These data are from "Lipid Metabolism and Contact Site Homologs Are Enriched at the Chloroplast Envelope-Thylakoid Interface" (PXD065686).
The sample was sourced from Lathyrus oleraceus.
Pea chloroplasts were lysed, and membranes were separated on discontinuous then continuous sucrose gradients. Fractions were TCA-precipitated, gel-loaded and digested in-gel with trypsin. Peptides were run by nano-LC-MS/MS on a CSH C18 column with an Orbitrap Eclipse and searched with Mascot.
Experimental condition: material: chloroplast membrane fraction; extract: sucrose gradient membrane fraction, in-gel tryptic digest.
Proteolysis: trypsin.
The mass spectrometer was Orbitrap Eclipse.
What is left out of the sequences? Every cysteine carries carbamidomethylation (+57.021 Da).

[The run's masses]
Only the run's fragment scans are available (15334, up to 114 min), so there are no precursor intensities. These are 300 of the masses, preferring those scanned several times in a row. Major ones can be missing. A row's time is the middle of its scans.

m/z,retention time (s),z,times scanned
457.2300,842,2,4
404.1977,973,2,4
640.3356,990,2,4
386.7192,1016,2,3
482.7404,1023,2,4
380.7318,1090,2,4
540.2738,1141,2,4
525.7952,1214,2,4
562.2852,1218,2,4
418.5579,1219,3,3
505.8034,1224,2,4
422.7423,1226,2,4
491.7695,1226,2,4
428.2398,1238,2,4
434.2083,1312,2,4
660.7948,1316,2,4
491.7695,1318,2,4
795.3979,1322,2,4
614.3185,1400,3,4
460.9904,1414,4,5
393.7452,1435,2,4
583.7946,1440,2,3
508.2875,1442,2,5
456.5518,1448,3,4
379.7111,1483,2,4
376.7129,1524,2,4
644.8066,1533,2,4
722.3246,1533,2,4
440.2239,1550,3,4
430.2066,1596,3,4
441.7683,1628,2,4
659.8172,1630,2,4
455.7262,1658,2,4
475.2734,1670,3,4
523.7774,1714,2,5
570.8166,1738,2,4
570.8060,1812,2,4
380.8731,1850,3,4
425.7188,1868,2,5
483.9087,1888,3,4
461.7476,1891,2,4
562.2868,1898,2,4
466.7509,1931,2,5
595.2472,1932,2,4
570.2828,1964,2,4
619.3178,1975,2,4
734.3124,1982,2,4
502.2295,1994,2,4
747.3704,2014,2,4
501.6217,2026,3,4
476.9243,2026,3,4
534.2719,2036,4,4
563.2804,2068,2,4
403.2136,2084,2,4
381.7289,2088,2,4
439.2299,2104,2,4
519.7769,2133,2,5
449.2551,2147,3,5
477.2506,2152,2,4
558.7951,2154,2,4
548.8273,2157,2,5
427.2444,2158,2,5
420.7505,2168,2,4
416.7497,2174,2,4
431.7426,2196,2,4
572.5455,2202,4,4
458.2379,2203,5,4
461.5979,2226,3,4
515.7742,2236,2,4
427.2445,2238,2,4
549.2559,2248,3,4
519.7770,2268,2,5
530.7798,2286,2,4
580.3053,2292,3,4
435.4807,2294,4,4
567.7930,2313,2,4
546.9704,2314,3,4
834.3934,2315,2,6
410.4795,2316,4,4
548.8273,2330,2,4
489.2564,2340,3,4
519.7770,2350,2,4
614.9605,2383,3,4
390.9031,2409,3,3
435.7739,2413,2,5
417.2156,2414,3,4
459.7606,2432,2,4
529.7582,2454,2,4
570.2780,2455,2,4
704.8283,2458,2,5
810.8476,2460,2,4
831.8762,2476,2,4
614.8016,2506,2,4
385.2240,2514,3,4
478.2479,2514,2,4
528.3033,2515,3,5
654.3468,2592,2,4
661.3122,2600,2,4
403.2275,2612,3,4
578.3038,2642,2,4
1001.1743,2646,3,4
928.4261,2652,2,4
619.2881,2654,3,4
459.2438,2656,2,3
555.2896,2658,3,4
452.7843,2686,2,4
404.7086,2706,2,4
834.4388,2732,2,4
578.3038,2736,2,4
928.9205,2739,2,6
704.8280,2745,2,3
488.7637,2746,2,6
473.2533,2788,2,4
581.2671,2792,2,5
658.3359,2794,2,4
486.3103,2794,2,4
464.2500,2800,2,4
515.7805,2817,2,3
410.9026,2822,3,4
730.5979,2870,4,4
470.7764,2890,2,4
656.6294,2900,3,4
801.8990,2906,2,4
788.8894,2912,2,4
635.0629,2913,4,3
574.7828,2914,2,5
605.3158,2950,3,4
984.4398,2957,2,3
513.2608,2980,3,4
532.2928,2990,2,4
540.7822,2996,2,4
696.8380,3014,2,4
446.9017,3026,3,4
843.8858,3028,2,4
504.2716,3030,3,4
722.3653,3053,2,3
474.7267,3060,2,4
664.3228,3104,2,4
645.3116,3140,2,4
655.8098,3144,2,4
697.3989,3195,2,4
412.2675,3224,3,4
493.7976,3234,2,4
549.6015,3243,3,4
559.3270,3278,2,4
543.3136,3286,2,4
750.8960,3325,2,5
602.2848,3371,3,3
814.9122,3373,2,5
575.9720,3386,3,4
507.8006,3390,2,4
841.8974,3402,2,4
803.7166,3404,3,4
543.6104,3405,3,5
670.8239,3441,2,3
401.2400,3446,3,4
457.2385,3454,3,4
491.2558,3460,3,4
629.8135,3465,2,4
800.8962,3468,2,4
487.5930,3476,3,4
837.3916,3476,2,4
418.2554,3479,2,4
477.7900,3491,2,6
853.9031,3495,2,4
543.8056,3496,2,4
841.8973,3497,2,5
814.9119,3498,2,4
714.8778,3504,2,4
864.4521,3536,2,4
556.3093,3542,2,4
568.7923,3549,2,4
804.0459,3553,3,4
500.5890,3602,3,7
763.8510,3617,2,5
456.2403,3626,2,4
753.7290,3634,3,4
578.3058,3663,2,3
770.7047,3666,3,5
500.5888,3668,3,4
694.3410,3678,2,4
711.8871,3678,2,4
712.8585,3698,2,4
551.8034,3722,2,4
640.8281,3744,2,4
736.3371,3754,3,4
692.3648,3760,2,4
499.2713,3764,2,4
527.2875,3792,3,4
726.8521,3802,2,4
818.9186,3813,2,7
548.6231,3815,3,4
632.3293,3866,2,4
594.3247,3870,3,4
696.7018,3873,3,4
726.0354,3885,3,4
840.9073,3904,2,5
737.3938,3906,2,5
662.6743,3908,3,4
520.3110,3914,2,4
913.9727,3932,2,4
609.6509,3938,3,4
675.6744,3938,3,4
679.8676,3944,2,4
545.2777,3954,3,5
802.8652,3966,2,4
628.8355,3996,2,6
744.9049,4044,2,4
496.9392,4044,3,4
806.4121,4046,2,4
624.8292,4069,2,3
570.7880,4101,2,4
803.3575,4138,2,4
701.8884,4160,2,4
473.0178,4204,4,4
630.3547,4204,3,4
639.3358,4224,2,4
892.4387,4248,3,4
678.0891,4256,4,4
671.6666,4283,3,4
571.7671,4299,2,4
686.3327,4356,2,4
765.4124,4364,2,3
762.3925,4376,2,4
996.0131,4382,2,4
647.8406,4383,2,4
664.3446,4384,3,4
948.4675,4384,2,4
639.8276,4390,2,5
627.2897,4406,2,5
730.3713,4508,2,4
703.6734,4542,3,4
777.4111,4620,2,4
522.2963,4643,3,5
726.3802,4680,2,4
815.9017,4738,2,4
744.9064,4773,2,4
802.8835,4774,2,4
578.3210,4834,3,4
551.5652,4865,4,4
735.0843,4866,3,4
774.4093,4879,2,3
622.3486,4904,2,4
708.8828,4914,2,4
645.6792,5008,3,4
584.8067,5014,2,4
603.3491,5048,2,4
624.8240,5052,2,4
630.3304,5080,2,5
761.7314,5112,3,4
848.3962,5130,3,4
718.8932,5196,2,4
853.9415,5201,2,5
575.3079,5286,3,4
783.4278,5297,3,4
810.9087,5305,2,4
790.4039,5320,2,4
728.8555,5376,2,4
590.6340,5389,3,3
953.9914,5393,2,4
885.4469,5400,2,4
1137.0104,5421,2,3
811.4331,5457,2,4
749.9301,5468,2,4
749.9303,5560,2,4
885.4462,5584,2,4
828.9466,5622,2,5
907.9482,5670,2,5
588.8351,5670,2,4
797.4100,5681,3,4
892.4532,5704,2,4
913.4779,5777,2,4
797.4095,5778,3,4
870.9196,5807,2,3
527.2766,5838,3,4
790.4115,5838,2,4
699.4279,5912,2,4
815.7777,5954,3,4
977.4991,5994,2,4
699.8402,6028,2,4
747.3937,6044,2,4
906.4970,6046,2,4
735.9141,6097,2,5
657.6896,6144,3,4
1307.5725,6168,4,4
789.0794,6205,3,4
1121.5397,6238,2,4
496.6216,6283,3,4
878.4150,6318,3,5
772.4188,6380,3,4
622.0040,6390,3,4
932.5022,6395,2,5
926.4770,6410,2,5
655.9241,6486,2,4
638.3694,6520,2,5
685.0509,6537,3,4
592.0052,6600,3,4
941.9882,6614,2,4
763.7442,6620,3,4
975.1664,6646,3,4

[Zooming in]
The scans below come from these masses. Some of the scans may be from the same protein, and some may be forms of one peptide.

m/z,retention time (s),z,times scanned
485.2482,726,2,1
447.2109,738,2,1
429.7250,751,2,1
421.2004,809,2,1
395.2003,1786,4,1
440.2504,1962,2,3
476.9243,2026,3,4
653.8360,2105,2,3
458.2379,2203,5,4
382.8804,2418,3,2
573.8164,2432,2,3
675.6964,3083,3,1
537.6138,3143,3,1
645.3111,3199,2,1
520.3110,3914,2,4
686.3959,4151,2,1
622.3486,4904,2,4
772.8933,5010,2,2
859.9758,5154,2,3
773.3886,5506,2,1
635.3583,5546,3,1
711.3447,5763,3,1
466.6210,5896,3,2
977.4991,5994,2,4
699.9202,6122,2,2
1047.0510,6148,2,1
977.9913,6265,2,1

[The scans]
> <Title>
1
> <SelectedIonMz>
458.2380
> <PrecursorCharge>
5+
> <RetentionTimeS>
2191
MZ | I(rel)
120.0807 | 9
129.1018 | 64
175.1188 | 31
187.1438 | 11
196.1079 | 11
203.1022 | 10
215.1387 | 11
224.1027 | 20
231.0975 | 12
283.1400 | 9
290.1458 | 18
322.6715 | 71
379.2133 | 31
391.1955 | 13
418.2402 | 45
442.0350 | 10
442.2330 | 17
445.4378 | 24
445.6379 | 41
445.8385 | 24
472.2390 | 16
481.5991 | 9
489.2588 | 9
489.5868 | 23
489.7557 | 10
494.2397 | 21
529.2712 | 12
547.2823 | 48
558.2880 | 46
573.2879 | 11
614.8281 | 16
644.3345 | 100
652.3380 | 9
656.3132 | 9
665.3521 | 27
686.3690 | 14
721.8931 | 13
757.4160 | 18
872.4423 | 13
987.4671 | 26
Suggested sequence: M[+15.9949]GKPGQTEITLKDDLPEKDR, almost certain, 98%
Protein: a variant or close relative of Protein TIC110, chloroplastic (TIC110, O24303)
Peak labels:
175.1188 y(1)
187.1438 internal-IT-CO
203.1022 internal-TE-CO
215.1387 internal-IT
231.0975 internal-TE
283.1400 internal-PGQ
290.1458 y(2)
322.6715 y(5)^2+
379.2133 y(6)^2+
418.2402 y(3)
445.4378 precursor-CH4SO^5+
445.6379 precursor-CH4SO^5+ iso1
445.8385 precursor-CH4SO^5+ iso2
472.2390 internal-QTEI
481.5991 y(12)^3+
494.2397 y(8)^2+
529.2712 y(4)-H2O
547.2823 y(4)
558.2880 y(9)^2+
614.8281 y(10)^2+
644.3345 y(5)
652.3380 y(17)^3+
665.3521 y(11)^2+
721.8931 y(12)^2+
757.4160 y(6)
872.4423 y(7)
987.4671 y(8)

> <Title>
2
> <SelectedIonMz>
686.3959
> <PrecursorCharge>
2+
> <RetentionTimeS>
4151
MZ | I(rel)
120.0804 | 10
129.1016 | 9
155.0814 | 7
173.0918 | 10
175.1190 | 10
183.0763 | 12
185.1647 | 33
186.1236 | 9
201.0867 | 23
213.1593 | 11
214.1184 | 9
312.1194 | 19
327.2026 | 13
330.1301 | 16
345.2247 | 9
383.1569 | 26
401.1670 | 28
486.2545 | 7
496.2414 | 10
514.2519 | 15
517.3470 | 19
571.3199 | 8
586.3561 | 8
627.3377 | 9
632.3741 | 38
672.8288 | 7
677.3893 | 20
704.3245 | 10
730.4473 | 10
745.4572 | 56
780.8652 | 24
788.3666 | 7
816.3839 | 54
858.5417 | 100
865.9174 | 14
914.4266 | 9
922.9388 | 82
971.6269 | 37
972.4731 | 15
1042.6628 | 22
Suggested sequence: EAEAILLDITRK, almost certain, 99%
Protein: Protein TIC110, chloroplastic (TIC110, O24303)
Peak labels:
129.1016 y(1)-H2O
173.0918 a(2)
183.0763 b(2)-H2O
201.0867 b(2)
312.1194 b(3)-H2O
330.1301 b(3)
383.1569 b(4)-H2O
401.1670 b(4)
486.2545 a(5)
496.2414 b(5)-H2O
514.2519 b(5)
517.3470 y(4)
586.3561 y(10)^2+
627.3377 b(6)
632.3741 y(5)
677.3893 precursor-H2O^2+
745.4572 y(6)
858.5417 y(7)
971.6269 y(8)
1042.6628 y(9)

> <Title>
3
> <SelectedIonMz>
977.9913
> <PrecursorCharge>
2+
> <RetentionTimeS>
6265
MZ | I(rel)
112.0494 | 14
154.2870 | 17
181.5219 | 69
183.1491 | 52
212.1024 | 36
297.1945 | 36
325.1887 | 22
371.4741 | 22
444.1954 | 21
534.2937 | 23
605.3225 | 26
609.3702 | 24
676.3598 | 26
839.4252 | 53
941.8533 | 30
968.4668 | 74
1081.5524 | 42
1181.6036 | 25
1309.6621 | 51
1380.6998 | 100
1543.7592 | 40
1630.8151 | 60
Suggested sequence: GGPISYADLIQ[+0.9840]YAAQSATK, almost certain, 99%
Protein: Thylakoid lumenal 29 kDa protein (KIW84_022219, A0A9D4YA34)
Peak labels:
212.1024 b(3)
297.1945 a(4)
325.1887 b(4)
534.2937 y(5)
605.3225 y(6)
676.3598 y(7)
839.4252 y(8)
968.4668 y(9)
1081.5524 y(10)
1309.6621 y(12)
1380.6998 y(13)
1543.7592 y(14)
1630.8151 y(15)

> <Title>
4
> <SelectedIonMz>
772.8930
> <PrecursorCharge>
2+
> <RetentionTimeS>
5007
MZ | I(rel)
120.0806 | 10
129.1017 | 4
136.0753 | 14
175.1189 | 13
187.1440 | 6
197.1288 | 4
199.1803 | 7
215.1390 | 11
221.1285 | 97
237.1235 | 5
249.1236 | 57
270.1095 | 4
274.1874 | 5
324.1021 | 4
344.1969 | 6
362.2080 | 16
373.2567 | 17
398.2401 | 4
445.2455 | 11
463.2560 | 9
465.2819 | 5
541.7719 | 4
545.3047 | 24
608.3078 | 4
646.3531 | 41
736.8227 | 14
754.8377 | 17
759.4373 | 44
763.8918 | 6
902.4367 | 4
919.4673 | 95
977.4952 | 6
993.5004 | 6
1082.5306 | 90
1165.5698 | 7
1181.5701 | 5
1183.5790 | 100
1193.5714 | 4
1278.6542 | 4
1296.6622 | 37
Suggested sequence: TFLTYCLTGDVVR, almost certain, 99%
Protein: Protein TIC110, chloroplastic (TIC110, O24303)
Peak labels:
120.0806 immonium F
136.0753 immonium Y
175.1189 y(1)
187.1440 internal-LT-CO
197.1288 internal-LT-H2O
215.1390 internal-LT
221.1285 a(2)
249.1236 b(2)
274.1874 y(2)
324.1021 internal-YC
344.1969 b(3)-H2O
362.2080 b(3)
373.2567 y(3)
445.2455 b(4)-H2O
463.2560 b(4)
541.7719 y(9)^2+
545.3047 y(5)
608.3078 b(5)-H2O
646.3531 y(6)
759.4373 y(7)
763.8918 precursor-H2O^2+
902.4367 y(8)-NH3
919.4673 y(8)
1082.5306 y(9)
1165.5698 y(10)-H2O
1183.5790 y(10)
1278.6542 y(11)-H2O
1296.6622 y(11)

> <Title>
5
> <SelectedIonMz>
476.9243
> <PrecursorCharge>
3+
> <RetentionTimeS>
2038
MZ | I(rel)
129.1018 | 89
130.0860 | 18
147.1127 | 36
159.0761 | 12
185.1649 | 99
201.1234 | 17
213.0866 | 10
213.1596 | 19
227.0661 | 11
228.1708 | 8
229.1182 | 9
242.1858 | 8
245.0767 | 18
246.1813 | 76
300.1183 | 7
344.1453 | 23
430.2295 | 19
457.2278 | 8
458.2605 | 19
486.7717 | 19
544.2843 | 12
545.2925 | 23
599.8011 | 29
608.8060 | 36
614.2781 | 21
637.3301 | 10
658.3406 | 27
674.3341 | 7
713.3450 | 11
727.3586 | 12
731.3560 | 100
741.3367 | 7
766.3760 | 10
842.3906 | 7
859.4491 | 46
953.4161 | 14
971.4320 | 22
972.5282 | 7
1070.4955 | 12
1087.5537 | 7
Suggested sequence: LVEDIKGESPDVK, almost certain, 99%
Protein: Protein TIC110, chloroplastic (TIC110, O24303)
Peak labels:
129.1018 y(1)-H2O
130.0860 y(1)-NH3
147.1127 y(1)
185.1649 a(2)
201.1234 internal-VE-CO
213.0866 internal-PD
213.1596 b(2)
227.0661 internal-ED-H2O
228.1708 y(2)-H2O
229.1182 internal-VE
242.1858 internal-IK
245.0767 internal-ED
246.1813 y(2)
300.1183 internal-SPD
344.1453 internal-VED
430.2295 y(8)^2+
457.2278 b(4)
458.2605 y(4)
486.7717 y(9)^2+
544.2843 y(10)^2+
545.2925 y(5)
599.8011 y(11)-H2O^2+
608.8060 y(11)^2+
658.3406 y(12)^2+
674.3341 y(6)
713.3450 y(7)-H2O
731.3560 y(7)
859.4491 y(8)
972.5282 y(9)
1087.5537 y(10)

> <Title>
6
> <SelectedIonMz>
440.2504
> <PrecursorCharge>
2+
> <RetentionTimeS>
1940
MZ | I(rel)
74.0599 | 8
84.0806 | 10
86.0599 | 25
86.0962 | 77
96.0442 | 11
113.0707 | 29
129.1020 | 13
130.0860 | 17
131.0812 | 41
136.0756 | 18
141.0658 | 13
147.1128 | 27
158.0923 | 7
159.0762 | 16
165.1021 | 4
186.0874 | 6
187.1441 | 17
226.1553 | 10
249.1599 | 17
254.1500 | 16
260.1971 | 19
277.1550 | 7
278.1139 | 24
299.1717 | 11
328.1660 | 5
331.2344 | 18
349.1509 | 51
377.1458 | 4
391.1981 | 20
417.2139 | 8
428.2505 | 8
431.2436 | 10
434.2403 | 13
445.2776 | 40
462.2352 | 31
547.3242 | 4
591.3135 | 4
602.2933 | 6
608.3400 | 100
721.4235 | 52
Suggested sequence: GTLYNAIK, almost certain, 99%
Protein: Thylakoid lumenal 29 kDa protein (KIW84_022219, A0A9D4YA34)
Peak labels:
74.0599 immonium T
84.0806 immonium K-NH3
86.0962 immonium L/I
129.1020 y(1)-H2O
130.0860 y(1)-NH3
131.0812 a(2)
136.0756 immonium Y
141.0658 b(2)-H2O
147.1128 y(1)
158.0923 internal-NA-CO
159.0762 b(2)
186.0874 internal-NA
249.1599 internal-LY-CO
254.1500 b(3)-H2O
260.1971 y(2)
277.1550 internal-LY
278.1139 internal-YN
299.1717 internal-NAI
331.2344 y(3)
349.1509 internal-YNA
391.1981 internal-LYN
417.2139 b(4)-H2O
428.2505 y(4)-NH3
431.2436 precursor-H2O^2+
445.2776 y(4)
462.2352 internal-LYNA
591.3135 y(5)-NH3
602.2933 b(6)-H2O
608.3400 y(5)
721.4235 y(6)

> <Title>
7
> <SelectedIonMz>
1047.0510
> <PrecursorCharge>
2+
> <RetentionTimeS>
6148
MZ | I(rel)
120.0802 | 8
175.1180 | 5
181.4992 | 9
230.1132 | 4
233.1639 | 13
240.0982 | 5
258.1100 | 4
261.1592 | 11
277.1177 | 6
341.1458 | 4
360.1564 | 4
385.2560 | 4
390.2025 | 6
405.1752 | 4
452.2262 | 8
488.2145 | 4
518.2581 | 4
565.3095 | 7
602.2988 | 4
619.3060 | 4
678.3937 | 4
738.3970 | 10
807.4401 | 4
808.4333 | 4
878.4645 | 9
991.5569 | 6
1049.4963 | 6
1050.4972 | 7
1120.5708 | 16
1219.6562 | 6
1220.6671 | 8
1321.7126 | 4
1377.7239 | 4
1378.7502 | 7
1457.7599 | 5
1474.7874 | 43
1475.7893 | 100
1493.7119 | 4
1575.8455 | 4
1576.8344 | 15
Suggested sequence: LFEQTPGTVEIAEIIYNR, almost certain, 99%
Protein: RNA-binding protein cp31b (KIW84_041942, A0A9D4XEC0)
Peak labels:
120.0802 immonium F
175.1180 y(1)
233.1639 a(2)
261.1592 b(2)
390.2025 b(3)
405.1752 internal-FEQ
452.2262 y(3)
518.2581 b(4)
565.3095 y(4)
619.3060 b(5)
678.3937 y(5)
807.4401 y(6)
878.4645 y(7)
991.5569 y(8)
1219.6562 y(10)
1220.6671 y(10) iso1
1377.7239 y(12)
1457.7599 y(13)-NH3
1474.7874 y(13)
1575.8455 y(14)

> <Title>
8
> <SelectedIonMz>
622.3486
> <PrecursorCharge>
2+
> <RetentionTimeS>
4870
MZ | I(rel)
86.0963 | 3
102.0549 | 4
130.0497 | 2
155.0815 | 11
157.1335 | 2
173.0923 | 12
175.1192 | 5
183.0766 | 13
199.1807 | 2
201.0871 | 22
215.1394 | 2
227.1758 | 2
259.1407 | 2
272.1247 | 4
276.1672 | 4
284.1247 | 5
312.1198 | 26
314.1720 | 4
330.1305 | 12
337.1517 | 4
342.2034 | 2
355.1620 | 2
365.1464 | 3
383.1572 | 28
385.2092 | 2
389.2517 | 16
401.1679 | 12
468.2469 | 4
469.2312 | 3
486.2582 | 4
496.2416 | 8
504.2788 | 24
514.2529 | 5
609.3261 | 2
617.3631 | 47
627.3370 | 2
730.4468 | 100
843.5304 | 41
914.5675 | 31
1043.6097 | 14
Relative to scan 2, the neutral mass is about 128.09 Da lighter. The peaks in common include that scan's b(2), b(3), b(4), b(5) and b(6). Moved by the same mass: that scan's y(4) to 389.2517 (y(3) here), y(5) to 504.2788 (y(4) here), y(6) to 617.3631 (y(5) here), y(7) to 730.4468 (y(6) here), y(8) to 843.5304 (y(7) here).
Suggested sequence: EAEAILLDITR, almost certain, 99%
Protein: Protein TIC110, chloroplastic (TIC110, O24303)
Peak labels:
86.0963 immonium L/I
102.0549 a(1)
173.0923 a(2)
175.1192 y(1)
183.0766 b(2)-H2O
199.1807 internal-IL-CO
201.0871 b(2)
215.1394 internal-IT
227.1758 internal-IL
259.1407 y(2)-NH3
272.1247 internal-AEA
276.1672 y(2)
312.1198 b(3)-H2O
314.1720 internal-EAI
330.1305 b(3)
342.2034 internal-LLD
383.1572 b(4)-H2O
385.2092 internal-AEAI
389.2517 y(3)
401.1679 b(4)
486.2582 a(5)
496.2416 b(5)-H2O
504.2788 y(4)
514.2529 b(5)
609.3261 b(6)-H2O
617.3631 y(5)
627.3370 b(6)
730.4468 y(6)
843.5304 y(7)
914.5675 y(8)
1043.6097 y(9)

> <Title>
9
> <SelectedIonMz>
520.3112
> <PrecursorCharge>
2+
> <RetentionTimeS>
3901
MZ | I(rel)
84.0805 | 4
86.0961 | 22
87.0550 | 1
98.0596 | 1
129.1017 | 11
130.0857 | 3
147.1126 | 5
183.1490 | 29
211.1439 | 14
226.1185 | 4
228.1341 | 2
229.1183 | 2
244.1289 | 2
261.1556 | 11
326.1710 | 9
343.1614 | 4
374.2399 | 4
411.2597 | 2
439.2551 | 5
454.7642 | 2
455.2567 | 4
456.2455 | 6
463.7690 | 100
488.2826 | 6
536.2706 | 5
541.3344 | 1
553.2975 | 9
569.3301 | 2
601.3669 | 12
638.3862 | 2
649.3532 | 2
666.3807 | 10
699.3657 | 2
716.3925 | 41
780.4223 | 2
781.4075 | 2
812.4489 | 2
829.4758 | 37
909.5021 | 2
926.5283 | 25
Suggested sequence: IPLDLNINK, almost certain, 99%
Protein: Protein TIC110, chloroplastic (TIC110, O24303)
Peak labels:
84.0805 immonium K-NH3
86.0961 immonium L/I
87.0550 immonium N
129.1017 y(1)-H2O
130.0857 y(1)-NH3
147.1126 y(1)
183.1490 a(2)
211.1439 b(2)
228.1341 internal-LN
229.1183 internal-LD
244.1289 y(2)-NH3
261.1556 y(2)
326.1710 internal-PLD
343.1614 internal-DLN
374.2399 y(3)
411.2597 a(4)
439.2551 b(4)
454.7642 y(8)-H2O^2+
455.2567 y(8)-NH3^2+
456.2455 internal-LDLN
463.7690 y(8)^2+
488.2826 y(4)
553.2975 internal-PLDLN
601.3669 y(5)
638.3862 a(6)
649.3532 b(6)-NH3
666.3807 b(6)
699.3657 y(6)-NH3
716.3925 y(6)
812.4489 y(7)-NH3
829.4758 y(7)
909.5021 y(8)-NH3
926.5283 y(8)

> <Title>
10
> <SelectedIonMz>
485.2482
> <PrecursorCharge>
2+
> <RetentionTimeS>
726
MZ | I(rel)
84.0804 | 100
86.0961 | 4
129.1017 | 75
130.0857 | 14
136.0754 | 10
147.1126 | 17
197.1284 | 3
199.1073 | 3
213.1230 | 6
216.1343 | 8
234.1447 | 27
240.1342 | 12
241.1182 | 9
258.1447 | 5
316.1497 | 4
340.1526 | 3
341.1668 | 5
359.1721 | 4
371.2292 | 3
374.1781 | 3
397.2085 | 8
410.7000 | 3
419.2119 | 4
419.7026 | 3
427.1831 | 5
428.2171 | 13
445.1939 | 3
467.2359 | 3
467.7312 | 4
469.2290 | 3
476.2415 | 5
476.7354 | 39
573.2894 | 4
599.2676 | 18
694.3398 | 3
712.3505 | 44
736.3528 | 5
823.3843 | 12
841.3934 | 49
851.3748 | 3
Suggested sequence: KEIDSYSK, almost certain, 99%
Protein: Thylakoid lumenal 29 kDa protein (KIW84_022219, A0A9D4YA34)
Peak labels:
84.0804 immonium K-NH3
86.0961 immonium L/I
129.1017 y(1)-H2O
130.0857 y(1)-NH3
136.0754 immonium Y
147.1126 y(1)
216.1343 y(2)-H2O
234.1447 y(2)
240.1342 b(2)-H2O
241.1182 b(2)-NH3
258.1447 b(2)
316.1497 internal-IDS
371.2292 b(3)
397.2085 y(3)
445.1939 internal-EIDS
469.2290 b(4)-NH3
476.2415 precursor-H2O^2+
476.7354 precursor-NH3^2+
573.2894 b(5)
599.2676 y(5)
694.3398 y(6)-H2O
712.3505 y(6)
736.3528 b(6)
823.3843 b(7)
841.3934 y(7)

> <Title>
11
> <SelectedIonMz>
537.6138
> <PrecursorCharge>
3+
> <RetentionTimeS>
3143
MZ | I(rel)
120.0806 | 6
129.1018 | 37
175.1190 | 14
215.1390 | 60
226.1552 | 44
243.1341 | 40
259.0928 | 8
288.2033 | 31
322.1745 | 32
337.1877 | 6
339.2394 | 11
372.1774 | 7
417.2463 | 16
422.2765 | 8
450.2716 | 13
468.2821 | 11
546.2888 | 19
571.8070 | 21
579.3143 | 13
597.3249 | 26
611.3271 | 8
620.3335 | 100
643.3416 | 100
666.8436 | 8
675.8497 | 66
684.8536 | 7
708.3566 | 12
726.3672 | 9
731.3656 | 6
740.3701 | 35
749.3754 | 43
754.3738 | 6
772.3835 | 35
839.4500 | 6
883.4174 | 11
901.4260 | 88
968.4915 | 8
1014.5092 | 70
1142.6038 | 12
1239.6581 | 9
Suggested sequence: IEEPKIEEPEEIR, almost certain, 99%
Protein: Protein TIC110, chloroplastic (TIC110, O24303)
Peak labels:
175.1190 y(1)
215.1390 a(2)
226.1552 internal-PK
243.1341 b(2)
259.0928 internal-EE
288.2033 y(2)
322.1745 y(5)^2+
339.2394 internal-PKI
372.1774 b(3)
417.2463 y(3)
468.2821 internal-EPKI
546.2888 y(4)
571.8070 y(9)^2+
579.3143 b(5)-H2O
597.3249 b(5)
611.3271 y(10)-H2O^2+
620.3335 y(10)^2+
643.3416 y(5)
675.8497 y(11)-H2O^2+
684.8536 y(11)^2+
740.3701 y(12)-H2O^2+
749.3754 y(12)^2+
754.3738 y(6)-H2O
772.3835 y(6)
839.4500 b(7)
883.4174 y(7)-H2O
901.4260 y(7)
968.4915 b(8)
1014.5092 y(8)
1142.6038 y(9)
1239.6581 y(10)

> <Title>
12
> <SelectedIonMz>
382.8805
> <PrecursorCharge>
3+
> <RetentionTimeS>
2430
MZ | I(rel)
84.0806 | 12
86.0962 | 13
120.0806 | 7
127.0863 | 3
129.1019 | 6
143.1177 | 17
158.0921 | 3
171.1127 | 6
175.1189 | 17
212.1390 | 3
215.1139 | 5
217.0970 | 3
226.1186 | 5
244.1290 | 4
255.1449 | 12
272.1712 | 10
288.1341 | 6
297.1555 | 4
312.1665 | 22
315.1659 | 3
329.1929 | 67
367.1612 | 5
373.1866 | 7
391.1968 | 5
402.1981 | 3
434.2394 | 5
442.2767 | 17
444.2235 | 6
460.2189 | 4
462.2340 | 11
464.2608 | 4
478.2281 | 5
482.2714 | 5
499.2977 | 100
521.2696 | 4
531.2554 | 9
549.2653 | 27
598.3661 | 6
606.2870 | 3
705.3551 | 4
Suggested sequence: DKFSAVGLGPR, almost certain, 99%
Protein: Thylakoid lumenal 29 kDa protein (KIW84_022219, A0A9D4YA34)
Peak labels:
84.0806 immonium K-NH3
86.0962 immonium L/I
120.0806 immonium F
143.1177 internal-AV-CO
158.0921 y(1)-NH3
171.1127 internal-AV
175.1189 y(1)
226.1186 b(2)-H2O
244.1290 b(2)
255.1449 y(2)-NH3
272.1712 y(2)
312.1665 y(3)-NH3
315.1659 internal-SAVG
329.1929 y(3)
373.1866 b(3)-H2O
391.1968 b(3)
434.2394 internal-KFSA
442.2767 y(4)
460.2189 b(4)-H2O
478.2281 b(4)
482.2714 y(5)-NH3
499.2977 y(5)
521.2696 a(5)
531.2554 b(5)-H2O
549.2653 b(5)
598.3661 y(6)
705.3551 b(7)

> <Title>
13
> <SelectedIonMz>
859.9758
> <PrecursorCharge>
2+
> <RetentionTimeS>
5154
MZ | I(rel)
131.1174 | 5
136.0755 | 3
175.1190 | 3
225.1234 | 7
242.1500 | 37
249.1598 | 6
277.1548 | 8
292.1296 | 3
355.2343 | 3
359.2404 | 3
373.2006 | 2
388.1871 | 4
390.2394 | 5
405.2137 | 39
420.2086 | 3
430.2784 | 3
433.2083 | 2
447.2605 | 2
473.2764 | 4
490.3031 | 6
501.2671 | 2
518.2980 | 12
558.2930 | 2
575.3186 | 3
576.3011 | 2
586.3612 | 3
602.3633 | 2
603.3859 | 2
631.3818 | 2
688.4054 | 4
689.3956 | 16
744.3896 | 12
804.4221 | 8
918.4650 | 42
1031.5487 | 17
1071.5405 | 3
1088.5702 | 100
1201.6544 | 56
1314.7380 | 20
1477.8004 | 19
Suggested sequence: LQYLLGINDSTAAALR, almost certain, 99%
Protein: Protein TIC110, chloroplastic (TIC110, O24303)
Peak labels:
136.0755 immonium Y
175.1190 y(1)
225.1234 b(2)-NH3
242.1500 b(2)
249.1598 internal-YL-CO
277.1548 internal-YL
292.1296 internal-QY
359.2404 y(3)
388.1871 b(3)-NH3
390.2394 internal-YLL
405.2137 b(3)
430.2784 y(4)
447.2605 internal-YLLG
490.3031 a(4)
501.2671 b(4)-NH3
518.2980 b(4)
602.3633 y(6)
603.3859 a(5)
631.3818 b(5)
688.4054 b(6)
689.3956 y(7)
804.4221 y(8)
918.4650 y(9)
1031.5487 y(10)
1071.5405 y(11)-NH3
1088.5702 y(11)
1201.6544 y(12)
1314.7380 y(13)
1477.8004 y(14)

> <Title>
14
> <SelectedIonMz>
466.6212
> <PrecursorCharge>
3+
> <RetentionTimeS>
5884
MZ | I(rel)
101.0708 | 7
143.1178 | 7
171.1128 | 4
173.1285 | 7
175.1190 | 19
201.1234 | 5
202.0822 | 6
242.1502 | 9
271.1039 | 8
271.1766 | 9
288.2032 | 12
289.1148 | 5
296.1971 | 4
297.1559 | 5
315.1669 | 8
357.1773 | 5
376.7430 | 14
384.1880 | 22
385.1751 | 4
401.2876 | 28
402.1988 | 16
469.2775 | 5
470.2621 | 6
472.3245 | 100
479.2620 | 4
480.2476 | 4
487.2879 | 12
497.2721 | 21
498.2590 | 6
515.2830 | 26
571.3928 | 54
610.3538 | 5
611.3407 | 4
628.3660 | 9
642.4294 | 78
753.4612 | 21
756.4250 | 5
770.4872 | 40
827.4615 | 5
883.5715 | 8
Suggested sequence: LSNSLIQAVALLR, almost certain, 99%
Protein: Protein TIC110, chloroplastic (TIC110, O24303)
Peak labels:
101.0708 immonium Q
143.1178 internal-AV-CO
171.1128 internal-AV
173.1285 a(2)
175.1190 y(1)
201.1234 b(2)
202.0822 internal-SN
242.1502 internal-IQ
271.1039 internal-SNS-H2O
271.1766 y(2)-NH3
288.2032 y(2)
289.1148 internal-SNS
297.1559 b(3)-H2O
315.1669 b(3)
384.1880 b(4)-H2O
385.1751 b(4)-NH3
401.2876 y(3)
402.1988 b(4)
472.3245 y(4)
487.2879 a(5)
497.2721 b(5)-H2O
498.2590 b(5)-NH3
515.2830 b(5)
571.3928 y(5)
610.3538 b(6)-H2O
611.3407 b(6)-NH3
628.3660 b(6)
642.4294 y(6)
753.4612 y(7)-NH3
756.4250 b(7)
770.4872 y(7)
827.4615 b(8)
883.5715 y(8)

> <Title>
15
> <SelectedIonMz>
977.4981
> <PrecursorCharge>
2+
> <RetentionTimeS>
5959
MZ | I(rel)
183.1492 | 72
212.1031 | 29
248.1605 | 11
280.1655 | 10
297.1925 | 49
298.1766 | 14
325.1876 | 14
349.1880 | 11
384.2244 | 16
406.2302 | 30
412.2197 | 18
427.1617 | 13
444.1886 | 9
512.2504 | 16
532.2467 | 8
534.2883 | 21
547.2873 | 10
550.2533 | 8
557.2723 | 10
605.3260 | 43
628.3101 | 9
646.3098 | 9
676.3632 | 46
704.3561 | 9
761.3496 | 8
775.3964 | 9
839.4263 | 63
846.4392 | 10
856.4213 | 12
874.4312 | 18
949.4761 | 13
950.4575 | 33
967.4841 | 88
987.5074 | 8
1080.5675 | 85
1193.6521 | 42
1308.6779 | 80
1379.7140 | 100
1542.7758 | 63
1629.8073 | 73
Relative to scan 3, the neutral mass is about 0.99 Da lighter. Recurring here: scan 3's b(3), b(4), y(5), y(6), y(7) and y(8). Moved by the same mass: that scan's y(9) to 967.4841, y(10) to 1080.5675, y(12) to 1308.6779, y(13) to 1379.7140, y(14) to 1542.7758.
Suggested sequence: GGPISYADLIQYAAQSATK, almost certain, 99%
Protein: Thylakoid lumenal 29 kDa protein (KIW84_022219, A0A9D4YA34)
Peak labels:
212.1031 b(3)
248.1605 y(2)
280.1655 internal-PIS-H2O
297.1925 a(4)
298.1766 internal-PIS
325.1876 b(4)
384.2244 a(5)
406.2302 y(4)
412.2197 b(5)
534.2883 y(5)
557.2723 b(6)-H2O
605.3260 y(6)
628.3101 b(7)-H2O
676.3632 y(7)
761.3496 b(8)
839.4263 y(8)
846.4392 a(9)
856.4213 b(9)-H2O
874.4312 b(9)
949.4761 y(9)-H2O
950.4575 y(9)-NH3
967.4841 y(9)
987.5074 b(10)
1080.5675 y(10)
1193.6521 y(11)
1308.6779 y(12)
1379.7140 y(13)
1542.7758 y(14)
1629.8073 y(15)

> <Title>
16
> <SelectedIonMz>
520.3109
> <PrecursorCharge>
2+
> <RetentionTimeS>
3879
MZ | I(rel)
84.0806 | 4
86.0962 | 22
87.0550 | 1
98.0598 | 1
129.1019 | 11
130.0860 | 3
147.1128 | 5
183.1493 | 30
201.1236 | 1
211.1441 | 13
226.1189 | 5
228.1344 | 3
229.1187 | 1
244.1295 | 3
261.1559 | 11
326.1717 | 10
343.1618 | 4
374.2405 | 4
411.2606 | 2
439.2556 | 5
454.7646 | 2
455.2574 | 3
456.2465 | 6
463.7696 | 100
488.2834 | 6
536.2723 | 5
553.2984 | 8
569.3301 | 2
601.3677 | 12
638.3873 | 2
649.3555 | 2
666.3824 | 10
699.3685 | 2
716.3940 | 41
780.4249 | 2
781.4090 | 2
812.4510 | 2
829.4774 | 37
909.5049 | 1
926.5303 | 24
Same precursor as scan 9 and at about the same time. Recurring here: that scan's y(2), y(3), y(4), y(5), y(6), y(7), y(8) and y(8)^2+.
Suggested sequence: IPLDLNINK, almost certain, 99%
Protein: Protein TIC110, chloroplastic (TIC110, O24303)
Peak labels:
84.0806 immonium K-NH3
86.0962 immonium L/I
87.0550 immonium N
129.1019 y(1)-H2O
130.0860 y(1)-NH3
147.1128 y(1)
183.1493 a(2)
201.1236 internal-LD-CO
211.1441 b(2)
228.1344 internal-LN
229.1187 internal-LD
244.1295 y(2)-NH3
261.1559 y(2)
326.1717 internal-PLD
343.1618 internal-DLN
374.2405 y(3)
411.2606 a(4)
439.2556 b(4)
454.7646 y(8)-H2O^2+
455.2574 y(8)-NH3^2+
456.2465 internal-LDLN
463.7696 y(8)^2+
488.2834 y(4)
553.2984 internal-PLDLN
601.3677 y(5)
638.3873 a(6)
649.3555 b(6)-NH3
666.3824 b(6)
699.3685 y(6)-NH3
716.3940 y(6)
812.4510 y(7)-NH3
829.4774 y(7)
909.5049 y(8)-NH3
926.5303 y(8)

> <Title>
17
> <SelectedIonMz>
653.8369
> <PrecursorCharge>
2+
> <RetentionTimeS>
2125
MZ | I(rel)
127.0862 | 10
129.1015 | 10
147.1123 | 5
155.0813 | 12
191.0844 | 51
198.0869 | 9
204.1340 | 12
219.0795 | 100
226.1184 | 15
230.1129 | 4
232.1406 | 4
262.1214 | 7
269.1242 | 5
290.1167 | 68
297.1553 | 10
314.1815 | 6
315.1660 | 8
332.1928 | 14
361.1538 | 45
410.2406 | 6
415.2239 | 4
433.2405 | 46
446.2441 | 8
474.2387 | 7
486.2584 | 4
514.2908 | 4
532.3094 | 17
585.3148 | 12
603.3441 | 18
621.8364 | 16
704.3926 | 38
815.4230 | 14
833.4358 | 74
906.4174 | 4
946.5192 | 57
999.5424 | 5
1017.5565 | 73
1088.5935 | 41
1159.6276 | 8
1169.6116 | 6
Suggested sequence: M[+15.9949]AAAIETAVTQGK, almost certain, 99%
Protein: Protein TIC110, chloroplastic (TIC110, O24303)
Peak labels:
129.1015 y(1)-H2O
147.1123 y(1)
155.0813 b(2)-CH4SO
191.0844 a(2)
204.1340 y(2)
219.0795 b(2)
226.1184 b(3)-CH4SO
230.1129 internal-TQ
262.1214 a(3)
290.1167 b(3)
297.1553 b(4)-CH4SO
314.1815 y(3)-H2O
315.1660 y(3)-NH3
332.1928 y(3)
361.1538 b(4)
410.2406 b(5)-CH4SO
433.2405 y(4)
446.2441 a(5)
474.2387 b(5)
532.3094 y(5)
603.3441 y(6)
621.8364 precursor-CH4SO^2+
704.3926 y(7)
815.4230 y(8)-H2O
833.4358 y(8)
946.5192 y(9)
999.5424 y(10)-H2O
1017.5565 y(10)
1088.5935 y(11)
1159.6276 y(12)

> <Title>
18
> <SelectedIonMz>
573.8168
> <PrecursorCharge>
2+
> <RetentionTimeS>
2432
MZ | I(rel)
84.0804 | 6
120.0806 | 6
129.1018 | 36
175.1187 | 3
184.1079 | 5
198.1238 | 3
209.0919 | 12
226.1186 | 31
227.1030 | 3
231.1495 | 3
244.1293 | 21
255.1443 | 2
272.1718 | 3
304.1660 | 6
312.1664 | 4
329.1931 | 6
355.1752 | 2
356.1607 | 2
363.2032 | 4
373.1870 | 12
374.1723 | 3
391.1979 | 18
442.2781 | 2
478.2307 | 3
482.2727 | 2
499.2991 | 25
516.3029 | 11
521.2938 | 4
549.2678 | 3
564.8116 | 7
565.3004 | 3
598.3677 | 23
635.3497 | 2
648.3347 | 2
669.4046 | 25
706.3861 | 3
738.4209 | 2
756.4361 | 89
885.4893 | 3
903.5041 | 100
The same neutral mass as scan 12, at another charge and at about the same time. Shared peaks include scan 12's b(4), b(5), y(1), y(2), y(3), y(4), y(5) and y(6).
Suggested sequence: DKFSAVGLGPR, almost certain, 99%
Protein: Thylakoid lumenal 29 kDa protein (KIW84_022219, A0A9D4YA34)
Peak labels:
84.0804 immonium K-NH3
120.0806 immonium F
175.1187 y(1)
226.1186 b(2)-H2O
227.1030 b(2)-NH3
244.1293 b(2)
255.1443 y(2)-NH3
272.1718 y(2)
312.1664 y(3)-NH3
329.1931 y(3)
363.2032 a(3)
373.1870 b(3)-H2O
374.1723 b(3)-NH3
391.1979 b(3)
442.2781 y(4)
478.2307 b(4)
482.2727 y(5)-NH3
499.2991 y(5)
516.3029 y(10)^2+
549.2678 b(5)
564.8116 precursor-H2O^2+
565.3004 precursor-NH3^2+
598.3677 y(6)
648.3347 b(6)
669.4046 y(7)
738.4209 y(8)-H2O
756.4361 y(8)
885.4893 y(9)-H2O
903.5041 y(9)

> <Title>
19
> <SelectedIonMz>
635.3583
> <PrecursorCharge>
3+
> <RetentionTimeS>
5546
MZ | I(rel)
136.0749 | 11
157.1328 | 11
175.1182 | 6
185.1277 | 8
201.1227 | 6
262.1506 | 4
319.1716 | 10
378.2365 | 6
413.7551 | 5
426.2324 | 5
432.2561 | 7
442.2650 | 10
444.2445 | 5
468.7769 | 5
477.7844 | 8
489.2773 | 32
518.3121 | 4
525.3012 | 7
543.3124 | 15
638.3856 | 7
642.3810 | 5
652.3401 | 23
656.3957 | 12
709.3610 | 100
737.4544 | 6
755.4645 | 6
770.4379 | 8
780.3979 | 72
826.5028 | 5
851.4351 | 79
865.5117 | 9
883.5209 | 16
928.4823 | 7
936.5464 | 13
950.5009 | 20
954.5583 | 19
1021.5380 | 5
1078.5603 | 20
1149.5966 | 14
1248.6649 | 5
Suggested sequence: LATSAVIVAGAVAAGYGLGSR, almost certain, 99%
Protein: Protein TIC110, chloroplastic (TIC110, O24303)
Peak labels:
136.0749 immonium Y
157.1328 a(2)
175.1182 y(1)
185.1277 b(2)
262.1506 y(2)
319.1716 y(3)
426.2324 b(5)-H2O
432.2561 y(4)
444.2445 b(5)
489.2773 y(5)
525.3012 b(6)-H2O
543.3124 b(6)
638.3856 b(7)-H2O
652.3401 y(6)
656.3957 b(7)
709.3610 y(7)
737.4544 b(8)-H2O
755.4645 b(8)
780.3979 y(8)
826.5028 b(9)
851.4351 y(9)
865.5117 b(10)-H2O
883.5209 b(10)
936.5464 b(11)-H2O
950.5009 y(10)
954.5583 b(11)
1021.5380 y(11)
1078.5603 y(12)
1149.5966 y(13)
1248.6649 y(14)

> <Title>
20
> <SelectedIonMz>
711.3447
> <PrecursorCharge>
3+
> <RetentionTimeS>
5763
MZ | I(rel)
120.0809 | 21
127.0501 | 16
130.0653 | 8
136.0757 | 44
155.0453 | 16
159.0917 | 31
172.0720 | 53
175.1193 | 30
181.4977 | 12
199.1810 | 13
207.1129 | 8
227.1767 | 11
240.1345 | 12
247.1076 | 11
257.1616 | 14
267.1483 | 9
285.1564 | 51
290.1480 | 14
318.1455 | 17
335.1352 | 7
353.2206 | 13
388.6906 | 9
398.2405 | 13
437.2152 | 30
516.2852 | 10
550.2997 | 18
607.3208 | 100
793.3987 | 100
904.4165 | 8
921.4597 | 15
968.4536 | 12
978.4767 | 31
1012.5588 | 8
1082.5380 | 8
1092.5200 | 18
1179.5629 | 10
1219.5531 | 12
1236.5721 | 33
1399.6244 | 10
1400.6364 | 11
Suggested sequence: GNLLYTAYGSNGQWGLFDR, almost certain, 99%
Protein: Thylakoid lumenal 29 kDa protein (KIW84_022219, A0A9D4YA34)
Peak labels:
120.0809 immonium F
136.0757 immonium Y
155.0453 b(2)-NH3
159.0917 immonium W
172.0720 b(2)
175.1193 y(1)
199.1810 internal-LL-CO
227.1767 internal-LL
257.1616 a(3)
267.1483 b(3)-H2O
285.1564 b(3)
290.1480 y(2)
388.6906 y(6)-NH3^2+
398.2405 b(4)
437.2152 y(3)
550.2997 y(4)
607.3208 y(5)
793.3987 y(6)
921.4597 y(7)
978.4767 y(8)
1092.5200 y(9)
1179.5629 y(10)
1219.5531 y(11)-NH3
1236.5721 y(11)

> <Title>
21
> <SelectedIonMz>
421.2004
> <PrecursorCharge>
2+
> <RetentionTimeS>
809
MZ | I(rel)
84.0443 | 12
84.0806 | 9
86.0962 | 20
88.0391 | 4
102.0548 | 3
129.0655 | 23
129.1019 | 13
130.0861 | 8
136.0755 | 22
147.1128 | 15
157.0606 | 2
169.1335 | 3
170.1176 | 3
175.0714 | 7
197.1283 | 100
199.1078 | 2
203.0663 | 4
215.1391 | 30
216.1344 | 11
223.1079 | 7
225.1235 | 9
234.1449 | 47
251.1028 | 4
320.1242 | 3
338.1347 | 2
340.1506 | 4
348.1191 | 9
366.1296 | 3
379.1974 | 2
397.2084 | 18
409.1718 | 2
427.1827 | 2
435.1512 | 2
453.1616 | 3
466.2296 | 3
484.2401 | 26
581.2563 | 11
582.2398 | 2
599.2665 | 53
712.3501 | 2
Relative to scan 10, the neutral mass is about 128.10 Da lighter. Recurring here: scan 10's y(1), y(2), y(3), y(5) and y(6).
Suggested sequence: EIDSYSK, almost certain, 99%
Protein: Thylakoid lumenal 29 kDa protein (KIW84_022219, A0A9D4YA34)
Peak labels:
84.0443 immonium E-H2O
84.0806 immonium K-NH3
86.0962 immonium L/I
88.0391 immonium D
102.0548 a(1)
129.1019 y(1)-H2O
130.0861 y(1)-NH3
136.0755 immonium Y
147.1128 y(1)
175.0714 internal-DS-CO
203.0663 internal-DS
215.1391 a(2)
216.1344 y(2)-H2O
223.1079 internal-SY-CO
225.1235 b(2)-H2O
234.1449 y(2)
251.1028 internal-SY
320.1242 internal-SYS-H2O
338.1347 internal-SYS
340.1506 b(3)-H2O
348.1191 internal-DSY-H2O
366.1296 internal-DSY
379.1974 y(3)-H2O
397.2084 y(3)
427.1827 b(4)-H2O
453.1616 internal-DSYS
466.2296 y(4)-H2O
484.2401 y(4)
581.2563 y(5)-H2O
582.2398 y(5)-NH3
599.2665 y(5)
712.3501 y(6)

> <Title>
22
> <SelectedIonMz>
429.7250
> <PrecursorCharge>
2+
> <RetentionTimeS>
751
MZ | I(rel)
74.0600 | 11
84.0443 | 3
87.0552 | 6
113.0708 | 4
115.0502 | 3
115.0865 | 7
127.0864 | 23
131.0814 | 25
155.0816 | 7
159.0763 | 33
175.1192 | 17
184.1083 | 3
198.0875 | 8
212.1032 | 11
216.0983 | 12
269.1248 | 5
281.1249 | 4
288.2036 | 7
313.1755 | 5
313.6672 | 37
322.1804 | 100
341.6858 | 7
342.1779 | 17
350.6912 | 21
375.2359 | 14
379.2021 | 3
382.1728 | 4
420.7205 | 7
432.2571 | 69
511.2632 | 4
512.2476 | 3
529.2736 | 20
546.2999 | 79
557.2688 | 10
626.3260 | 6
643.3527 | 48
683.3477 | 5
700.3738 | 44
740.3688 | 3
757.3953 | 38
Suggested sequence: TGGPNGSIR, almost certain, 99%
Protein: Thylakoid lumenal 29 kDa protein (KIW84_022219, A0A9D4YA34)
Peak labels:
74.0600 a(1)
87.0552 immonium N
115.0502 internal-GG
127.0864 internal-GP-CO
131.0814 a(2)
155.0816 internal-GP
159.0763 b(2)
175.1192 y(1)
184.1083 internal-PN-CO
198.0875 b(3)-H2O
212.1032 internal-PN
216.0983 b(3)
269.1248 internal-GPN
288.2036 y(2)
313.1755 y(6)-H2O^2+
313.6672 y(6)-NH3^2+
322.1804 y(6)^2+
341.6858 y(7)-H2O^2+
342.1779 y(7)-NH3^2+
350.6912 y(7)^2+
375.2359 y(3)
379.2021 y(8)^2+
420.7205 precursor-H2O^2+
432.2571 y(4)
529.2736 y(5)-NH3
546.2999 y(5)
626.3260 y(6)-NH3
643.3527 y(6)
683.3477 y(7)-NH3
700.3738 y(7)
740.3688 y(8)-NH3
757.3953 y(8)

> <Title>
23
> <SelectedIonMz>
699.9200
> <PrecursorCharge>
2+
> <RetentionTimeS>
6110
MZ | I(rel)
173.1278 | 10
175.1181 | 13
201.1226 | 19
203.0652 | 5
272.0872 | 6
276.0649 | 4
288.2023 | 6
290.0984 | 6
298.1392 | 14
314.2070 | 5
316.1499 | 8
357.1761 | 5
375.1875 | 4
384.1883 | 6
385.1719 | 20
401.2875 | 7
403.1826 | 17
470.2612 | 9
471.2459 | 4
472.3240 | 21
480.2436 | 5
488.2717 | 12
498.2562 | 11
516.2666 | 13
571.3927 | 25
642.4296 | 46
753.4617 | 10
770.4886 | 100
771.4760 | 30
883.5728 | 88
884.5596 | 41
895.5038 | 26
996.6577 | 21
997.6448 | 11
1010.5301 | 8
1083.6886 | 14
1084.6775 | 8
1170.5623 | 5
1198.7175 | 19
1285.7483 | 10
Against scan 14, this peptide measures about 0.98 Da heavier. Shared peaks include that scan's y(1), y(2), y(3), y(4), y(5), y(6), y(7) and y(8). Shifted by that mass: that scan's b(3) to 316.1499, b(4) to 403.1826, b(5) to 516.2666.
Suggested sequence: LSN[+0.9840]SLIQAVALLR, almost certain, 99%
Protein: Protein TIC110, chloroplastic (TIC110, O24303)
Peak labels:
173.1278 a(2)
175.1181 y(1)
201.1226 b(2)
203.0652 internal-SN[+0.9840]
272.0872 internal-SN[+0.9840]S-H2O
288.2023 y(2)
290.0984 internal-SN[+0.9840]S
298.1392 b(3)-H2O
314.2070 internal-SLI
316.1499 b(3)
375.1875 a(4)
385.1719 b(4)-H2O
401.2875 y(3)
403.1826 b(4)
472.3240 y(4)
488.2717 a(5)
498.2562 b(5)-H2O
516.2666 b(5)
571.3927 y(5)
642.4296 y(6)
753.4617 y(7)-NH3
770.4886 y(7)
883.5728 y(8)
996.6577 y(9)
1083.6886 y(10)
1198.7175 y(11)
1285.7483 y(12)

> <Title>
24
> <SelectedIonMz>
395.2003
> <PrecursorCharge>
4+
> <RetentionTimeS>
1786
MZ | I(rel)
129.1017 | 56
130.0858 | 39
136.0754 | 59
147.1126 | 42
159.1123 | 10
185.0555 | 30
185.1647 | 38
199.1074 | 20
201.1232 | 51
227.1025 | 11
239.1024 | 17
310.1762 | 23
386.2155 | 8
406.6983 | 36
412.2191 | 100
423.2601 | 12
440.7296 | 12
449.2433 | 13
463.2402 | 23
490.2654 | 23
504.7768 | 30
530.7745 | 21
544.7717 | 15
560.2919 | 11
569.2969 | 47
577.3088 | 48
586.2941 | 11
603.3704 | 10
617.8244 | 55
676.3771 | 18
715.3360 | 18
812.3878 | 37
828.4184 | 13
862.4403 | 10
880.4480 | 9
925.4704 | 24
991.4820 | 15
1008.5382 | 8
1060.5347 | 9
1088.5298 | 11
Suggested sequence: DDLPEKDRADLYK, almost certain, 99%
Protein: Protein TIC110, chloroplastic (TIC110, O24303)
Peak labels:
129.1017 y(1)-H2O
130.0858 y(1)-NH3
136.0754 immonium Y
147.1126 y(1)
199.1074 internal-PE-CO
227.1025 internal-PE
310.1762 y(2)
412.2191 y(10)^3+
423.2601 y(3)
440.7296 y(7)^2+
504.7768 y(8)^2+
560.2919 y(9)-H2O^2+
569.2969 y(9)^2+
617.8244 y(10)^2+
862.4403 y(7)-H2O
880.4480 y(7)
1008.5382 y(8)

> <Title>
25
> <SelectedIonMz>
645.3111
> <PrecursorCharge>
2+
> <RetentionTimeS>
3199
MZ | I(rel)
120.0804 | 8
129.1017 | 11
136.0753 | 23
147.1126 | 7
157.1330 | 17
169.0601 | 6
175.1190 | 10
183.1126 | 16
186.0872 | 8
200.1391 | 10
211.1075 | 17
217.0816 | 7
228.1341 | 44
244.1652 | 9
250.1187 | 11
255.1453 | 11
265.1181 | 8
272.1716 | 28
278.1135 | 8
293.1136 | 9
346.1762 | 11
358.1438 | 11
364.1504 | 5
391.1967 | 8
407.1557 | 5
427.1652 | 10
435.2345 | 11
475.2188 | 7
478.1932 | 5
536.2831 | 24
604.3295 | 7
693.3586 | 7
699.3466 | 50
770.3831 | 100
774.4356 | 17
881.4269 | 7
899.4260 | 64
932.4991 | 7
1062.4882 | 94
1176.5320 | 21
Suggested sequence: INYEAYTYPR, more likely than not, 80%; else LNYEAYTYPR, less likely, 15%
Leucine and isoleucine cannot be told apart here.
Protein: Thylakoid lumenal 29 kDa protein (KIW84_022219, A0A9D4YA34)
Peak labels for the first candidate:
136.0753 immonium Y
175.1190 y(1)
200.1391 a(2)
211.1075 b(2)-NH3
228.1341 b(2)
250.1187 internal-NY-CO
255.1453 y(2)-NH3
265.1181 internal-YT
272.1716 y(2)
278.1135 internal-NY
293.1136 internal-YE
364.1504 internal-YEA
391.1967 b(3)
407.1557 internal-NYE
435.2345 y(3)
478.1932 internal-NYEA
536.2831 y(4)
699.3466 y(5)
770.3831 y(6)
899.4260 y(7)
1062.4882 y(8)
1176.5320 y(9)

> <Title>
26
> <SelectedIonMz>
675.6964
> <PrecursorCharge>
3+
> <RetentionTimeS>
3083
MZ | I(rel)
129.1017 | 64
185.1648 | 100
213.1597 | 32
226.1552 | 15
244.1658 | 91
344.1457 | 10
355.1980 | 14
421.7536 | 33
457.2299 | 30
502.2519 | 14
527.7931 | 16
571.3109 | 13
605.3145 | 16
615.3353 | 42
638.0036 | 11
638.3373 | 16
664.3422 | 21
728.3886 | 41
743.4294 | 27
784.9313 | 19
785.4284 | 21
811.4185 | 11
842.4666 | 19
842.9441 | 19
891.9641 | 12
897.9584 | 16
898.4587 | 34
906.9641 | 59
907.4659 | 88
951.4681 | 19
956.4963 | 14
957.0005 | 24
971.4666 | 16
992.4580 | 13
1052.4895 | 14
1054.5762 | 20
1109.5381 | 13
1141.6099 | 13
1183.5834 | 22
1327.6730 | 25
Relative to scan 5, this peptide measures about 596.32 Da heavier. The peaks in common include that scan's b(2) and b(4). Shifted by that mass, divided by the ion's charge: scan 5's y(1) to 743.4294 (y(6) here), y(4) to 1054.5762 (y(9) here), y(5) to 1141.6099 (y(10) here), y(7) to 1327.6730 (y(12) here), y(8)^2+ to 728.3886 (y(13)^2+ here).
Suggested sequence: LVEDIKGESPDVKIEEPK, almost certain, 99%
Protein: Protein TIC110, chloroplastic (TIC110, O24303)
Peak labels:
129.1017 y(1)-H2O
185.1648 a(2)
213.1597 b(2)
226.1552 y(2)-H2O
244.1658 y(2)
344.1457 internal-VED
355.1980 y(3)-H2O
421.7536 y(7)^2+
457.2299 b(4)
502.2519 y(4)
527.7931 y(9)^2+
571.3109 y(10)^2+
615.3353 y(5)
638.0036 y(17)^3+
638.3373 y(17)^3+ iso1
664.3422 y(12)^2+
728.3886 y(13)^2+
743.4294 y(6)
784.9313 y(14)^2+
785.4284 y(14)^2+ iso1
897.9584 y(16)-H2O^2+
898.4587 y(16)-NH3^2+
906.9641 y(16)^2+
907.4659 y(16)^2+ iso1
956.4963 y(17)^2+
957.0005 y(17)^2+ iso1
1054.5762 y(9)
1141.6099 y(10)
1183.5834 b(11)
1327.6730 y(12)

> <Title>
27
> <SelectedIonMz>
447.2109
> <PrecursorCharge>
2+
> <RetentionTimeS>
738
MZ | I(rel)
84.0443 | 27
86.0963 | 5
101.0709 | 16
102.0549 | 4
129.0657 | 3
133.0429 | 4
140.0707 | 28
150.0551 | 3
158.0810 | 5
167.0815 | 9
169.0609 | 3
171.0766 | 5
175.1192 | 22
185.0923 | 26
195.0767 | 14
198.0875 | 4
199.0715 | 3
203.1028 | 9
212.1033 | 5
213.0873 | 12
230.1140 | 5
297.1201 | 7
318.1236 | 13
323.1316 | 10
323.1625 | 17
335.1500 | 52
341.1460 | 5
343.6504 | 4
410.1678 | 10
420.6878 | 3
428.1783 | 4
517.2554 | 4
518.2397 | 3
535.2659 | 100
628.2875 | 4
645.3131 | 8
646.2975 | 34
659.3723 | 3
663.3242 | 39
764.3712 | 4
Suggested sequence: ETQSLCR, almost certain, 99%
Protein: a variant or close relative of Protein TIC110, chloroplastic (TIC110, O24303)
Peak labels:
84.0443 immonium E-H2O
86.0963 immonium L/I
101.0709 immonium Q
102.0549 a(1)
133.0429 immonium C(cam)
175.1192 y(1)
203.1028 a(2)
212.1033 internal-TQ-H2O
213.0873 b(2)-H2O
230.1140 internal-TQ
318.1236 y(2)-NH3
323.1625 y(5)-H2O^2+
335.1500 y(2)
341.1460 b(3)-H2O
428.1783 b(4)-H2O
517.2554 y(4)-H2O
518.2397 y(4)-NH3
535.2659 y(4)
645.3131 y(5)-H2O
646.2975 y(5)-NH3
663.3242 y(5)
764.3712 y(6)

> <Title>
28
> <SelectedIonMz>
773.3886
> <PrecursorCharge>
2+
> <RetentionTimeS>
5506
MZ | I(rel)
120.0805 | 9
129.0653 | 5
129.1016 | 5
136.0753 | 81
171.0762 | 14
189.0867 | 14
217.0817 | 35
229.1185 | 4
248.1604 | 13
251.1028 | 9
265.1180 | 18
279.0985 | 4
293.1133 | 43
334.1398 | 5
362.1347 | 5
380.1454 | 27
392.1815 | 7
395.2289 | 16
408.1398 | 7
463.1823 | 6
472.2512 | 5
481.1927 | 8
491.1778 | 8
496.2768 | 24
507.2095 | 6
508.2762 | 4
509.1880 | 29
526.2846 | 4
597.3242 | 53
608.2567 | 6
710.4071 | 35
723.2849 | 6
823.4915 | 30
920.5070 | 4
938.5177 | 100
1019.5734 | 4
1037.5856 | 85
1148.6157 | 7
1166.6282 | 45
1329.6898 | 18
Suggested sequence: TDYEVDLITTFTK, more likely than not, 80%; else TDYEVDILTTFTK, less likely, 15%
Leucine and isoleucine cannot be told apart here.
Protein: Thylakoid lumenal 29 kDa protein (KIW84_022219, A0A9D4YA34)
Peak labels for the first candidate:
120.0805 immonium F
129.1016 y(1)-H2O
136.0753 immonium Y
189.0867 a(2)
217.0817 b(2)
229.1185 internal-EV
248.1604 y(2)
251.1028 internal-DY-CO
265.1180 internal-YE-CO
279.0985 internal-DY
293.1133 internal-YE
362.1347 b(3)-H2O
380.1454 b(3)
392.1815 internal-YEV
395.2289 y(3)
408.1398 internal-DYE
481.1927 a(4)
491.1778 b(4)-H2O
496.2768 y(4)
507.2095 internal-DYEV
509.1880 b(4)
597.3242 y(5)
608.2567 b(5)
710.4071 y(6)
723.2849 b(6)
823.4915 y(7)
920.5070 y(8)-H2O
938.5177 y(8)
1019.5734 y(9)-H2O
1037.5856 y(9)
1148.6157 y(10)-H2O
1166.6282 y(10)
1329.6898 y(11)

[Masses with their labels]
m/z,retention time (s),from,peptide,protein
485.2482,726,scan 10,KEIDSYSK,Thylakoid lumenal 29 kDa protein (A0A9D4YA34)
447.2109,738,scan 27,ETQSLCR,a variant or close relative of TIC110
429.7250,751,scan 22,TGGPNGSIR,Thylakoid lumenal 29 kDa protein (A0A9D4YA34)
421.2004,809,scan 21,EIDSYSK,Thylakoid lumenal 29 kDa protein (A0A9D4YA34)
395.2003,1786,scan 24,DDLPEKDRADLYK,TIC110
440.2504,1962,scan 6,GTLYNAIK,Thylakoid lumenal 29 kDa protein (A0A9D4YA34)
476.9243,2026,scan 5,LVEDIKGESPDVK,TIC110
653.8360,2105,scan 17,M[+15.9949]AAAIETAVTQGK,TIC110
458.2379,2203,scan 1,M[+15.9949]GKPGQTEITLKDDLPEKDR,a variant or close relative of TIC110
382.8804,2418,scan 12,DKFSAVGLGPR,Thylakoid lumenal 29 kDa protein (A0A9D4YA34)
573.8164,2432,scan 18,DKFSAVGLGPR,Thylakoid lumenal 29 kDa protein (A0A9D4YA34)
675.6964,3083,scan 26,LVEDIKGESPDVKIEEPK,TIC110
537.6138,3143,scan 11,IEEPKIEEPEEIR,TIC110
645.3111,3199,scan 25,INYEAYTYPR (I or L uncertain),Thylakoid lumenal 29 kDa protein (A0A9D4YA34)
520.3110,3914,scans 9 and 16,IPLDLNINK,TIC110
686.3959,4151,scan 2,EAEAILLDITRK,TIC110
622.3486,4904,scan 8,EAEAILLDITR,TIC110
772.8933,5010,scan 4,TFLTYCLTGDVVR,TIC110
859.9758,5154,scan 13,LQYLLGINDSTAAALR,TIC110
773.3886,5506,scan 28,TDYEVDLITTFTK (I or L uncertain),Thylakoid lumenal 29 kDa protein (A0A9D4YA34)
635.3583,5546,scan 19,LATSAVIVAGAVAAGYGLGSR,TIC110
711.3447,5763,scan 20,GNLLYTAYGSNGQWGLFDR,Thylakoid lumenal 29 kDa protein (A0A9D4YA34)
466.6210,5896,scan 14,LSNSLIQAVALLR,TIC110
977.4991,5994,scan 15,GGPISYADLIQYAAQSATK,Thylakoid lumenal 29 kDa protein (A0A9D4YA34)
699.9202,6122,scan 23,LSN[+0.9840]SLIQAVALLR,TIC110
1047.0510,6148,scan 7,LFEQTPGTVEIAEIIYNR,RNA-binding protein cp31b (A0A9D4XEC0)
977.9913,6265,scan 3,GGPISYADLIQ[+0.9840]YAAQSATK,Thylakoid lumenal 29 kDa protein (A0A9D4YA34)

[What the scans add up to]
- Scans 1, 2, 4, 5, 8, 9, 11, 13, 14, 16, 17, 19, 23, 24, 26 and 27: 14 peptides of Protein TIC110, chloroplastic (TIC110, O24303) or of its close relatives.
- Scans 3, 6, 10, 12, 15, 18, 20, 21, 22, 25 and 28: 9 peptides of Thylakoid lumenal 29 kDa protein (KIW84_022219, A0A9D4YA34). These scans cover residues 104-111, 137-145, 170-196, 214-232, 261-271, 314-326 and 334-343 of its 353 residues.